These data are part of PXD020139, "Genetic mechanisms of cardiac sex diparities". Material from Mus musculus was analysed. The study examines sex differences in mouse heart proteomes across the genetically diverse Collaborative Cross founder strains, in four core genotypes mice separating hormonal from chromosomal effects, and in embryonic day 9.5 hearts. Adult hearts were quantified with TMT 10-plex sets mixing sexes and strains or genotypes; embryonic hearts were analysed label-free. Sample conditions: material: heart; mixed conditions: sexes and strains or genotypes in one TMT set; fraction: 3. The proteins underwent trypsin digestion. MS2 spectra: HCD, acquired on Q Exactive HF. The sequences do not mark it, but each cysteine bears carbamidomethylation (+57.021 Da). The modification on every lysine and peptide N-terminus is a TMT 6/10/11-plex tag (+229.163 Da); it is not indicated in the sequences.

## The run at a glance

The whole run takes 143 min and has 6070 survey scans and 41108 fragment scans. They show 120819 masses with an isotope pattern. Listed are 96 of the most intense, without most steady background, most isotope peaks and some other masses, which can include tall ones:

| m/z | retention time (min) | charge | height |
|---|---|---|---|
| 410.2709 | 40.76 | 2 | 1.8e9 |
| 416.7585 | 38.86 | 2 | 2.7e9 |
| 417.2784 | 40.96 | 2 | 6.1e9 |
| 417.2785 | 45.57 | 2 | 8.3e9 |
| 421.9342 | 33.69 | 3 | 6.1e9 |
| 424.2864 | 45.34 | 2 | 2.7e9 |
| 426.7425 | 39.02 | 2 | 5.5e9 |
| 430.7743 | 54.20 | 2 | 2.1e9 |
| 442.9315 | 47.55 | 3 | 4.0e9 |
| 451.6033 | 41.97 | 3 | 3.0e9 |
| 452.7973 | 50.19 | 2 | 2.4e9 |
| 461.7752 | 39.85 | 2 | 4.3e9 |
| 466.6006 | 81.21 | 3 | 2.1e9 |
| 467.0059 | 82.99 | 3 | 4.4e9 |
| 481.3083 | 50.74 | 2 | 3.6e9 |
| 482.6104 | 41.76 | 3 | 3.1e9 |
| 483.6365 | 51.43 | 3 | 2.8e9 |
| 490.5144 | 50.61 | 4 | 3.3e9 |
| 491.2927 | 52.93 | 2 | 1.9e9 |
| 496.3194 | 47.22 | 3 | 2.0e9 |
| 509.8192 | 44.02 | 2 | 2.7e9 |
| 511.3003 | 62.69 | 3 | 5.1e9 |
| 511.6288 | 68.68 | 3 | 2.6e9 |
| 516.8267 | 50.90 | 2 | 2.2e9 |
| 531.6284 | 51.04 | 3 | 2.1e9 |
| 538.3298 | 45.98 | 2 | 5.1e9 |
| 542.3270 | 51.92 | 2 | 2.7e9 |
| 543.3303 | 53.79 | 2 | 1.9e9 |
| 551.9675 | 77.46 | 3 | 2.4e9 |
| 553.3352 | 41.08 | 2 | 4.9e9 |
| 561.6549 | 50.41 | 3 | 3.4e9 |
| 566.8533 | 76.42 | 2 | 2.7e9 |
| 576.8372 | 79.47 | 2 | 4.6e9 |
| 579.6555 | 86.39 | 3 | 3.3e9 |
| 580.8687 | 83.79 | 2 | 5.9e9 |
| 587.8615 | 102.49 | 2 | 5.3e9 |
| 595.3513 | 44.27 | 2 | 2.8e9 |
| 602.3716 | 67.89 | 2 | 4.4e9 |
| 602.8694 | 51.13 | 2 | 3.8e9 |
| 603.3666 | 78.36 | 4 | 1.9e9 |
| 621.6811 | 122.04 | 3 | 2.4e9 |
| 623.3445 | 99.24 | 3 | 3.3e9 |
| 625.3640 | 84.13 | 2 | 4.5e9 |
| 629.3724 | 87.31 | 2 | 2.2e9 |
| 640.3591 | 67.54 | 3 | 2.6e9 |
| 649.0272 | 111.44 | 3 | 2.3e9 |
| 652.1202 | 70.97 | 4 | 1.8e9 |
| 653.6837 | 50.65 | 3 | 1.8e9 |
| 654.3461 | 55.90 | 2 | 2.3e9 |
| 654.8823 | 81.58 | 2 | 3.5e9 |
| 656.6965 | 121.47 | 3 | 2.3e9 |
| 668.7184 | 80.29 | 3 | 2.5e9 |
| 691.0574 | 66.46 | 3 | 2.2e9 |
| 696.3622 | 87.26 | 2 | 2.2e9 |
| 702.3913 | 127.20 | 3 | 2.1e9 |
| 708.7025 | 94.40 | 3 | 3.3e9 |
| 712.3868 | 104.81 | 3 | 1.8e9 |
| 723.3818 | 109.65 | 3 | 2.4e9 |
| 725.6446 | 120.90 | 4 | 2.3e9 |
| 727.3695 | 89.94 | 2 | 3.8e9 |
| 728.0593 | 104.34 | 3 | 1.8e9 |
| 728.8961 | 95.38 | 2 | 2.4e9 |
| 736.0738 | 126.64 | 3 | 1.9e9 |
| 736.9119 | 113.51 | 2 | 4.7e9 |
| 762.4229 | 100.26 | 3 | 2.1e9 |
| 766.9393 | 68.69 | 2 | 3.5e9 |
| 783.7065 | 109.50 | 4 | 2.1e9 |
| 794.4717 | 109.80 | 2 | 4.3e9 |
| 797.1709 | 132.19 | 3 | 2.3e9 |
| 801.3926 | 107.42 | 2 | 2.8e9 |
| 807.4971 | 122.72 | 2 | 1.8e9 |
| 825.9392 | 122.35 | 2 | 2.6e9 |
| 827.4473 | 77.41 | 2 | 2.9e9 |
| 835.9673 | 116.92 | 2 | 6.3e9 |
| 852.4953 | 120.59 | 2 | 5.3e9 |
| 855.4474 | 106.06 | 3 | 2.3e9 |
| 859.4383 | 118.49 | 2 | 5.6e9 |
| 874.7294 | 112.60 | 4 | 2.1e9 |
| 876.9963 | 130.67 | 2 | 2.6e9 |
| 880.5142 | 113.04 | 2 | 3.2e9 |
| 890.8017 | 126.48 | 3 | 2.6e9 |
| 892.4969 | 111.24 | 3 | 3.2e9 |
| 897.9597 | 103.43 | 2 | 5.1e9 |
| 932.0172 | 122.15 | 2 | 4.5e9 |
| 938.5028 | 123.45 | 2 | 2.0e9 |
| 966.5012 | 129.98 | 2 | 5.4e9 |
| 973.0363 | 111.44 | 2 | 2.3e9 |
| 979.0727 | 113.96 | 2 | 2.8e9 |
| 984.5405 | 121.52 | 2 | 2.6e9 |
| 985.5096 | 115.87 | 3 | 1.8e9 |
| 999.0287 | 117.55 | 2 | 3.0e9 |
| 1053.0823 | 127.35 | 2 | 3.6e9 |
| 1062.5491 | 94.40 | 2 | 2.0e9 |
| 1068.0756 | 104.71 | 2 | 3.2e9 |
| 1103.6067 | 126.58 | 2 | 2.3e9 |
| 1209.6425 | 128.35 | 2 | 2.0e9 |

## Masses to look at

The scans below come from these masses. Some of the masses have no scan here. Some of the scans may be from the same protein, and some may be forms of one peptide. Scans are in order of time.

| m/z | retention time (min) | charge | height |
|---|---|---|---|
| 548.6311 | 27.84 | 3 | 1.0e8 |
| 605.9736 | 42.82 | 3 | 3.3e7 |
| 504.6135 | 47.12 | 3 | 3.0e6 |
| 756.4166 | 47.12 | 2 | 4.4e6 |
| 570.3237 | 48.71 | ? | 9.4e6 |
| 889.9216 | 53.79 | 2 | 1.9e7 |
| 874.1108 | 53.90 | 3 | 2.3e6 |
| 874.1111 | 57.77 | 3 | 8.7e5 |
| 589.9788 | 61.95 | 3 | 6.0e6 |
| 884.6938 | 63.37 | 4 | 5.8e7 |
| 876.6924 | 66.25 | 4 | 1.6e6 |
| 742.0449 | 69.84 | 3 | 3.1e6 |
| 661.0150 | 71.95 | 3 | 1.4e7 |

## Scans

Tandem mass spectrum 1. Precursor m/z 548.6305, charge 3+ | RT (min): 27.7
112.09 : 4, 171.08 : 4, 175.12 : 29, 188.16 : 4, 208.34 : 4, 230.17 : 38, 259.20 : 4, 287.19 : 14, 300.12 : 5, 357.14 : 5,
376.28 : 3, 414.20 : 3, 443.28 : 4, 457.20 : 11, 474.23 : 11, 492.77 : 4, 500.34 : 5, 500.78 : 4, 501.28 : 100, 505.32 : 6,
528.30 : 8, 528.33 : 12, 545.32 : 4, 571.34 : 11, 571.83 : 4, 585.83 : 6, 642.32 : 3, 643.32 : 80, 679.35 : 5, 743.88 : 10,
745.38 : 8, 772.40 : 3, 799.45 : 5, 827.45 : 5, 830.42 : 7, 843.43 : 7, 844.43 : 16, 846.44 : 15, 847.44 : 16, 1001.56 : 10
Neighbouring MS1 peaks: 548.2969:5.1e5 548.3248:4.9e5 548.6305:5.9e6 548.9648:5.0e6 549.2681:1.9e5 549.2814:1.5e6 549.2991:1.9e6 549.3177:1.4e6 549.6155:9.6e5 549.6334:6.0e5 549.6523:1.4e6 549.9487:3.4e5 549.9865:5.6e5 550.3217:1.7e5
Candidates:
- GPSGDP[+15.9949]GKP[+15.9949]GER (confidence 0.40)
Source protein: Collagen alpha-2(I) chain (Col1a2, Q01149), if the peptide is right
Fragment assignments:
ion	m/z
immonium R-17	112.09
internal-P[+15.9949]G	171.08
y1	175.12
tag ion	230.17
a1	259.20
b1	287.19
internal-P[+15.9949]GE	300.12
internal-PSGD	357.14
a3	443.28
y4-17	457.20
y4	474.23
y7-17^2+	492.77
y7^2+	501.28
b4	528.30
internal-P[+15.9949]GK	528.33
b8^2+	585.83
b5	643.32
y11^2+	679.35
internal-P[+15.9949]GKP[+15.9949]GE	827.45
y7	1001.56

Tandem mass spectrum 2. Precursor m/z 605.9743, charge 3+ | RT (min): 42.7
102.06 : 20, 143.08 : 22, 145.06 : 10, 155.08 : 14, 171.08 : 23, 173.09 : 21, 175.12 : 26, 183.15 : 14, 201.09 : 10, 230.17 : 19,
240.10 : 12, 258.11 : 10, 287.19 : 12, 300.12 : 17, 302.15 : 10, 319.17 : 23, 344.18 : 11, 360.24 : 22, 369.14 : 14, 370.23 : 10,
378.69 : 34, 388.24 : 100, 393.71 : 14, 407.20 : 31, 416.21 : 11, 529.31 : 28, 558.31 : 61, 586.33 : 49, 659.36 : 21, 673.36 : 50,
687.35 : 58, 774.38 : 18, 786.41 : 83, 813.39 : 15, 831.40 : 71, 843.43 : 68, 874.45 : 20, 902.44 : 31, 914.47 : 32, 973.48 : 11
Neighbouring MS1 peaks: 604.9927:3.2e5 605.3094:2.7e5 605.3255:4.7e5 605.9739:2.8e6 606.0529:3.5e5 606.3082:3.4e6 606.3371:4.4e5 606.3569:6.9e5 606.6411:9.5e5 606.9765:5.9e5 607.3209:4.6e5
Candidates:
- GTP[+15.9949]GESGAAGP[+15.9949]SGPIGSR (confidence 0.75)
Source protein: Collagen alpha-2(I) chain (Col1a2, Q01149), if the peptide is right
Fragment assignments:
ion	m/z
immonium E	102.06
internal-AA	143.08
internal-SG	145.06
internal-GP	155.08
internal-P[+15.9949]G	171.08
internal-P[+15.9949]S-28	173.09
y1	175.12
internal-P[+15.9949]S	201.09
tag ion	230.17
internal-GP[+15.9949]S-18	240.10
internal-GP[+15.9949]S	258.11
b1	287.19
internal-P[+15.9949]GE	300.12
y3-17	302.15
y3	319.17
a2	360.24
b2-18	370.23
b2	388.24
y8^2+	393.71
y5	529.31
b4	558.31
y6	586.33
a5	659.36
y7	673.36
b5	687.35
b6	774.38
y8	786.41
b7-18	813.39
b7	831.40
y9	843.43
a8	874.45
b8	902.44
y10	914.47
b9	973.48

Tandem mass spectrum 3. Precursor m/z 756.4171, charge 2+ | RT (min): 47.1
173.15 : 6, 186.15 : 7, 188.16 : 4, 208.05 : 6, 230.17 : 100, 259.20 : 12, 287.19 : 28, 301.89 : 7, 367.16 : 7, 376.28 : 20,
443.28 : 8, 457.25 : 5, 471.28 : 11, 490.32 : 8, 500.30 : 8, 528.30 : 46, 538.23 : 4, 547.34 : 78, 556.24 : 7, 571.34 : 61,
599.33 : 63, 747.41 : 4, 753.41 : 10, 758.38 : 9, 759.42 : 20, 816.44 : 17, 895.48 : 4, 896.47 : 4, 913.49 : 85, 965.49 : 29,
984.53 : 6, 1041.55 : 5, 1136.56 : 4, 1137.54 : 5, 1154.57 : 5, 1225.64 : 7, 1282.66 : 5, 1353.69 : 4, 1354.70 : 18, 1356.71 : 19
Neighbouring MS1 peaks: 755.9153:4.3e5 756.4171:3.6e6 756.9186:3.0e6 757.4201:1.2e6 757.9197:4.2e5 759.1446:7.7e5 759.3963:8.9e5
Candidates:
- GPSGAPGPDGNK (confidence 0.99)
Source protein: Collagen alpha-2(I) chain (Col1a2, Q01149)
Fragment assignments:
ion	m/z
tag ion	230.17
a1	259.20
b1	287.19
internal-PGPD	367.16
y1	376.28
a3	443.28
y7^2+	457.25
b3	471.28
y2	490.32
a4	500.30
b4	528.30
internal-PGPDGN	538.23
y3	547.34
a5	571.34
b5	599.33
precursor-18^2+	747.41
b7	753.41
y5	759.42
y6	816.44
y7-18	895.48
y7-17	896.47
y7	913.49
b9	965.49
y8	984.53
y9	1041.55
b11	1136.56
y11	1225.64

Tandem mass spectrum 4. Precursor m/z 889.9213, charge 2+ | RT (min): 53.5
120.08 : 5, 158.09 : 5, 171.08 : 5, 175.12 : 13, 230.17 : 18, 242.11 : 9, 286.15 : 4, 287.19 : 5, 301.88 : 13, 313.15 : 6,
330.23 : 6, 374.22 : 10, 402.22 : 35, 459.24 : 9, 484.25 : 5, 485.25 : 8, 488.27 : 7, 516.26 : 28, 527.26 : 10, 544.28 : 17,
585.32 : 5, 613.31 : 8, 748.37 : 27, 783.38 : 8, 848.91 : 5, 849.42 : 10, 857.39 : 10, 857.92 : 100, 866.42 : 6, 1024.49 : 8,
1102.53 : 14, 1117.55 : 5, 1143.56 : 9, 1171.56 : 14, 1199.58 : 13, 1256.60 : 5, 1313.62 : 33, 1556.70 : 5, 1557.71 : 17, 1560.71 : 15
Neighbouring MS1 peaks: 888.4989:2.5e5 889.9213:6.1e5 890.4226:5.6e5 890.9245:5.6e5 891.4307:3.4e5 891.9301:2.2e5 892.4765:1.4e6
Candidates:
- GDGGPP[+15.9949]GM[+15.9949]TGFP[+15.9949]GAAGR (confidence 0.70)
Source protein: Collagen alpha-2(I) chain (Col1a2, Q01149), if the peptide is right
Fragment assignments:
ion	m/z
immonium F	120.08
y1-17	158.09
y1	175.12
tag ion	230.17
internal-P[+15.9949]GA	242.11
y3-17	286.15
b1	287.19
internal-P[+15.9949]GAA	313.15
a2	374.22
b2	402.22
b3	459.24
a4	488.27
b4	516.26
y6-17	527.26
y6	544.28
a5	585.32
b5	613.31
y8	748.37
b7	783.38
y9	849.42
precursor-64^2+	857.92
b8-64	866.42
b10-64	1024.49
y12-64	1102.53
b11-64	1171.56
y13-64	1199.58
y14-64	1256.60
y15-64	1313.62

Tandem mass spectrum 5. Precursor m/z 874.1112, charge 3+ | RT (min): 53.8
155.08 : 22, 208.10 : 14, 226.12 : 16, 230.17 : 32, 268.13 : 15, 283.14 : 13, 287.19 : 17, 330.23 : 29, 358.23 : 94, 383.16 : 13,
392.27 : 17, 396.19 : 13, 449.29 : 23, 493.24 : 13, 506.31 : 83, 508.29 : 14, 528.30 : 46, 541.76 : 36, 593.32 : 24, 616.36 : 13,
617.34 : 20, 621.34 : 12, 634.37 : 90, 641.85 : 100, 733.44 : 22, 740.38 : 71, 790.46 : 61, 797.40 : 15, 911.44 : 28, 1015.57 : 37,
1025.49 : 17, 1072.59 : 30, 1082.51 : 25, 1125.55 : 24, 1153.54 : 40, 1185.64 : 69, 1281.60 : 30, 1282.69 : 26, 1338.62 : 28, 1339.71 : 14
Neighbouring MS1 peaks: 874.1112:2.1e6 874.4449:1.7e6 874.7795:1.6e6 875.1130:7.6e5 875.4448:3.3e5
Candidates: unidentified

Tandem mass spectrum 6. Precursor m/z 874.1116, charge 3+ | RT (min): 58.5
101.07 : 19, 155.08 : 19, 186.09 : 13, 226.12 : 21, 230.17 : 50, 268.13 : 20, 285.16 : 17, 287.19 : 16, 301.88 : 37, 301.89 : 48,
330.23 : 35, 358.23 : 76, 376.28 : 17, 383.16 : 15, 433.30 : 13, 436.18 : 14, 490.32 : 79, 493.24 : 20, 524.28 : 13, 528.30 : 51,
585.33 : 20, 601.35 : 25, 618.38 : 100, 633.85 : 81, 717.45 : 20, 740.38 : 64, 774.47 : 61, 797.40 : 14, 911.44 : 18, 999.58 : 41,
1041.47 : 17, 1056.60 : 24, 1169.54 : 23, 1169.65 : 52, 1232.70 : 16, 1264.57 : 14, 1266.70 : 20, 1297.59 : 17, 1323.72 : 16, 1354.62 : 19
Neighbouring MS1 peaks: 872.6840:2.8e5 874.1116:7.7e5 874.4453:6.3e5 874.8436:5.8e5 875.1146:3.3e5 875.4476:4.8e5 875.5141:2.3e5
Candidates: unidentified

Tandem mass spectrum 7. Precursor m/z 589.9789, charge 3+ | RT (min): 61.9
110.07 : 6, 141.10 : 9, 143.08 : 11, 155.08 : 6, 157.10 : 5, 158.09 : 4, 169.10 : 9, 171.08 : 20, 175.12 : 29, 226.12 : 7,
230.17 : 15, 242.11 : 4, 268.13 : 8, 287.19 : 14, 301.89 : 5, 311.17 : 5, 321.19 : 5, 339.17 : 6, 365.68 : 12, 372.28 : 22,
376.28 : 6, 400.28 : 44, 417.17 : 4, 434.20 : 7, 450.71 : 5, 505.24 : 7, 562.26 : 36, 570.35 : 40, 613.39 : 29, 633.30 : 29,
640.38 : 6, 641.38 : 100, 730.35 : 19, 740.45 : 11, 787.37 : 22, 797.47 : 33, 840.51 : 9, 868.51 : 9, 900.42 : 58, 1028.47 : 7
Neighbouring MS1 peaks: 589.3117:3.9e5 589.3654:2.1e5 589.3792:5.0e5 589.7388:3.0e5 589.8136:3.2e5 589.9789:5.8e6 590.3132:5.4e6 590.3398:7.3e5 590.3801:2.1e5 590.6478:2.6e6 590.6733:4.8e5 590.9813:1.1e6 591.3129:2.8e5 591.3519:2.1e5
Candidates:
- GIP[+15.9949]GAVGAP[+15.9949]GPAGASGDR (confidence 0.75)
Source protein: Collagen alpha-2(I) chain (Col1a2, Q01149), if the peptide is right
Fragment assignments:
ion	m/z
internal-PA-28	141.10
internal-P[+15.9949]G-28	143.08
internal-GP	155.08
internal-VG	157.10
y1-17	158.09
internal-PA	169.10
internal-P[+15.9949]G	171.08
y1	175.12
internal-GPA	226.12
tag ion	230.17
internal-P[+15.9949]GA	242.11
internal-P[+15.9949]GP	268.13
b1	287.19
internal-AP[+15.9949]GP	339.17
y8^2+	365.68
a2	372.28
b2	400.28
y4-17	417.17
y4	434.20
y10^2+	450.71
y5	505.24
y6	562.26
b4	570.35
a5	613.39
y7	633.30
b5	641.38
y8	730.35
b6	740.45
y9	787.37
b7	797.47
a8	840.51
b8	868.51
y10	900.42
y12	1028.47

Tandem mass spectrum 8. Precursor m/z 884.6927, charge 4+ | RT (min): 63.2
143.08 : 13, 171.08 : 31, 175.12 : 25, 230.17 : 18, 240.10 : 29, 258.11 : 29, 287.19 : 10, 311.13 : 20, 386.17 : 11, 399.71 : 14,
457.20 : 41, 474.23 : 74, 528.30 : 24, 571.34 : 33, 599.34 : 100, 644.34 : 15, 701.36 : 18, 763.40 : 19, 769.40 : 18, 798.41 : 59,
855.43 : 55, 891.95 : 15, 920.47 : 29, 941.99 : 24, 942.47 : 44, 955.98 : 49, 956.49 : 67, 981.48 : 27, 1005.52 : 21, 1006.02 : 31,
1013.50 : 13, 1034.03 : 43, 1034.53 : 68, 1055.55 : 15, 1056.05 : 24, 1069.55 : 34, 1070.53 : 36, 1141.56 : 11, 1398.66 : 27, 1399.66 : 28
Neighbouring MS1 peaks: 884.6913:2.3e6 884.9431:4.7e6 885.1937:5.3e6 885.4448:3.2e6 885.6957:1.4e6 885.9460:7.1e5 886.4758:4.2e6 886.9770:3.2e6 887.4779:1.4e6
Compared with scan 3, this peptide measures about 2023.92 Da heavier. Recurring here: scan 3's b1, b4 and b5.
Candidates:
- GPSGAP[+15.9949]GP[+15.9949]DGNKGEAGAVGAP[+15.9949]GSAGASGPGGLP[+15.9949]GER (confidence 0.70)
Source protein: Collagen alpha-2(I) chain (Col1a2, Q01149), if the peptide is right
Fragment assignments:
ion	m/z
internal-P[+15.9949]G-28	143.08
internal-P[+15.9949]G	171.08
y1	175.12
tag ion	230.17
internal-GEA-18	240.10
internal-GEA	258.11
b1	287.19
internal-P[+15.9949]GSAG	386.17
y8^2+	399.71
y4-17	457.20
y4	474.23
b4	528.30
a5	571.34
b5	599.34
y6	644.34
y7	701.36
b12^2+	763.40
b7	769.40
y8	798.41
y9	855.43
b15^2+	891.95
b16^2+	920.47
y10	942.47
b17^2+	955.98
b17^2+ iso1	956.49
b18^2+	1005.52
b18^2+ iso1	1006.02
y11	1013.50
b19^2+	1034.03
b19^2+ iso1	1034.53
b20^2+	1069.55
y12	1070.53
y13	1141.56
y16	1398.66
y16 iso1	1399.66

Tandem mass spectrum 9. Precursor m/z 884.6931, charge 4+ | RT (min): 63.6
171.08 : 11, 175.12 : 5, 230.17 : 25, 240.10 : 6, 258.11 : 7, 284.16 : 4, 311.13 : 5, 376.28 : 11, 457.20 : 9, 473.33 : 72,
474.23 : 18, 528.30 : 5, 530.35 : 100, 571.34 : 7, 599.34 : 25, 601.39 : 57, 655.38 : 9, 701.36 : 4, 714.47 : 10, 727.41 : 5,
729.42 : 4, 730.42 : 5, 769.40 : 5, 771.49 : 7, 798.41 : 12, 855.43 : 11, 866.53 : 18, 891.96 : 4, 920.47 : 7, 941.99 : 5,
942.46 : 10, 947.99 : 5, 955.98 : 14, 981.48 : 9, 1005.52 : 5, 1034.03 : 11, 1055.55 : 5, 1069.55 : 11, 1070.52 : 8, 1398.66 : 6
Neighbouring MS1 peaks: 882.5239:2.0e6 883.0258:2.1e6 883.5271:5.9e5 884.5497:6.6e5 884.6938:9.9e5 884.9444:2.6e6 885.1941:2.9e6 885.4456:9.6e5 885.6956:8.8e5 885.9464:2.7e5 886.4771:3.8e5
Candidates:
- GPSGAP[+15.9949]GP[+15.9949]DGNKGEAGAVGAP[+15.9949]GSAGASGPGGLP[+15.9949]GER (confidence 0.35)
Source protein: Collagen alpha-2(I) chain (Col1a2, Q01149), if the peptide is right
Fragment assignments:
ion	m/z
y1	175.12
tag ion	230.17
internal-GEA-18	240.10
internal-GEA	258.11
internal-GLP[+15.9949]	284.16
y4-17	457.20
y4	474.23
b4	528.30
a5	571.34
b5	599.34
y7	701.36
b7	769.40
y8	798.41
y9	855.43
b15^2+	891.96
b16^2+	920.47
y10	942.46
b17^2+	955.98
b18^2+	1005.52
b19^2+	1034.03
b20^2+	1069.55
y12	1070.52
y16	1398.66

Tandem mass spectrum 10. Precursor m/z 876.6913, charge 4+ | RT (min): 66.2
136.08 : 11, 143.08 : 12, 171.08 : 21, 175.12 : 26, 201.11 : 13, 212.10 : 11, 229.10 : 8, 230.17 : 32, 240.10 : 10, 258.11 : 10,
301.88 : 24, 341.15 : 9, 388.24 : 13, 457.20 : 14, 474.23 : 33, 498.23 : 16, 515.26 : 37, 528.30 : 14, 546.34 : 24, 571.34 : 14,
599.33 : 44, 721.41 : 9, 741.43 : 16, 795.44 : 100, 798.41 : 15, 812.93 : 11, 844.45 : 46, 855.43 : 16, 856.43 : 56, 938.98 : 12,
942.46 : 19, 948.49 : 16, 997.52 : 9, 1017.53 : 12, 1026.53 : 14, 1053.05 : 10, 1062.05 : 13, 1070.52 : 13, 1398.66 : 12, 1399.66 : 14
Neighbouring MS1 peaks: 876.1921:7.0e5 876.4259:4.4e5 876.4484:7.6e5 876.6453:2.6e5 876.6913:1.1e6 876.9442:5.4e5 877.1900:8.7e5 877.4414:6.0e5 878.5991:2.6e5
Candidates:
- GPSGAPGPDGNKGEAGAVGAP[+15.9949]GSAGASGPGGLP[+15.9949]GER (confidence 0.20)
- GPSGAP[+15.9949]GPDGNKGEAGAVGAPGSAGASGPGGLP[+15.9949]GER (confidence 0.15)
Source protein: Collagen alpha-2(I) chain (Col1a2, Q01149), if the peptide is right
Fragment assignments for the leading candidate:
ion	m/z
y1	175.12
internal-GPG	212.10
tag ion	230.17
internal-GEA-18	240.10
internal-GEA	258.11
y4-17	457.20
y4	474.23
b4	528.30
a5	571.34
b5	599.33
y8	798.41
y9	855.43
y10	942.46
y12	1070.52
y16	1398.66
y16 iso1	1399.66

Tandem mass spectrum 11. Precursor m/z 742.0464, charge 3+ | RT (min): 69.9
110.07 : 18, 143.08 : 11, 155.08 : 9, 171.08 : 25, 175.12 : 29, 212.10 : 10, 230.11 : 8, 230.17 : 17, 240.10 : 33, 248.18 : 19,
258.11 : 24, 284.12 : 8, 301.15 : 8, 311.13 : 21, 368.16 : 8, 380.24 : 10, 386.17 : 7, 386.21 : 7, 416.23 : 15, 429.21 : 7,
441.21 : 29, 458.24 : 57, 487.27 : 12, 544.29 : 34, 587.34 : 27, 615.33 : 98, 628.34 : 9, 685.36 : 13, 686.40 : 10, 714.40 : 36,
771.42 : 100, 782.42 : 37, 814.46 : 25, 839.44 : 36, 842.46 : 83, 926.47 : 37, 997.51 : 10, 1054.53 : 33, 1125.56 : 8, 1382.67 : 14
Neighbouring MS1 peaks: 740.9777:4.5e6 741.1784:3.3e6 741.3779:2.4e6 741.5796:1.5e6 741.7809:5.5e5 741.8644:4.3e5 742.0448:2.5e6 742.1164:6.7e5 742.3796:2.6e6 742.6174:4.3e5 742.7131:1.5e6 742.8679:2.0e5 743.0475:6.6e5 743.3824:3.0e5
Candidates:
- GEAGAVGAP[+15.9949]GSAGASGPGGLPGER (confidence 0.70)
Source protein: Collagen alpha-2(I) chain (Col1a2, Q01149), if the peptide is right
Fragment assignments:
ion	m/z
internal-P[+15.9949]G-28	143.08
internal-GP	155.08
internal-P[+15.9949]G	171.08
y1	175.12
internal-GPG	212.10
tag ion	230.17
internal-EAG-18	240.10
internal-EAG	258.11
internal-PGE	284.12
internal-P[+15.9949]GSAG	386.17
b2	416.23
y4-17	441.21
y4	458.24
b3	487.27
b4	544.29
a5	587.34
b5	615.33
y6	628.34
y7	685.36
a6	686.40
b6	714.40
b7	771.42
y8	782.42
a8	814.46
y9	839.44
b8	842.46
y10	926.47
y11	997.51
y12	1054.53
y13	1125.56
y16	1382.67

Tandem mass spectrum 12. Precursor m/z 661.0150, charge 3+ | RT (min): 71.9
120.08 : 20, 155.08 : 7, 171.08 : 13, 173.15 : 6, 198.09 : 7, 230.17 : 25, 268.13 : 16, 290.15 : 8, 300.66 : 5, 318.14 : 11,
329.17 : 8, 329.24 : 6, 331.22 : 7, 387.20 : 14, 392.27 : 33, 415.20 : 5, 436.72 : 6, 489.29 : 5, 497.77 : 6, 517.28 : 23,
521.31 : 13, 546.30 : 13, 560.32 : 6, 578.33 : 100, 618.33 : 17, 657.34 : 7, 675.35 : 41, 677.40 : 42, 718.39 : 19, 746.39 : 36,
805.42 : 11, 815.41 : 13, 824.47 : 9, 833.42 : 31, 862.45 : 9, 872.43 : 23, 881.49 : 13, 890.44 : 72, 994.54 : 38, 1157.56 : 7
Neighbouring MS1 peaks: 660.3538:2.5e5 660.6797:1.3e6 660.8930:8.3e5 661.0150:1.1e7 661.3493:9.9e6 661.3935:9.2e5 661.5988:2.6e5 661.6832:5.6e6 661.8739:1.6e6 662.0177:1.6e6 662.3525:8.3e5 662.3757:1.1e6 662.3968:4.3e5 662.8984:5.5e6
Candidates: unassigned

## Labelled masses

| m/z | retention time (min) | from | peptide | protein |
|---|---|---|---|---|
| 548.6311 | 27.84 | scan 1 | GPSGDP[+15.9949]GKP[+15.9949]GER (only a guess) | Col1a2, if the peptide is right |
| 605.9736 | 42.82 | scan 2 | GTP[+15.9949]GESGAAGP[+15.9949]SGPIGSR (uncertain) | Col1a2, if the peptide is right |
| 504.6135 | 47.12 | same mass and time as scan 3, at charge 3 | GPSGAPGPDGNK | Col1a2 |
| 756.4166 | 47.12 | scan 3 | GPSGAPGPDGNK | Col1a2 |
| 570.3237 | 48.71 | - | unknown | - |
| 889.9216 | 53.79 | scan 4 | GDGGPP[+15.9949]GM[+15.9949]TGFP[+15.9949]GAAGR (uncertain) | Col1a2, if the peptide is right |
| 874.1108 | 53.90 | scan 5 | unknown | - |
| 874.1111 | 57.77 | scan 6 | unknown | - |
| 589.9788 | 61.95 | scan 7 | GIP[+15.9949]GAVGAP[+15.9949]GPAGASGDR (uncertain) | Col1a2, if the peptide is right |
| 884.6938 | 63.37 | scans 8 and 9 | GPSGAP[+15.9949]GP[+15.9949]DGNKGEAGAVGAP[+15.9949]GSAGASGPGGLP[+15.9949]GER (uncertain) | Col1a2, if the peptide is right |
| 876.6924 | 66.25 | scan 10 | GPSGAPGPDGNKGEAGAVGAP[+15.9949]GSAGASGPGGLP[+15.9949]GER (only a guess) | Col1a2, if the peptide is right |
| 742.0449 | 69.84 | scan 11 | GEAGAVGAP[+15.9949]GSAGASGPGGLPGER (uncertain) | Col1a2, if the peptide is right |
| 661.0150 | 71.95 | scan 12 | unknown | - |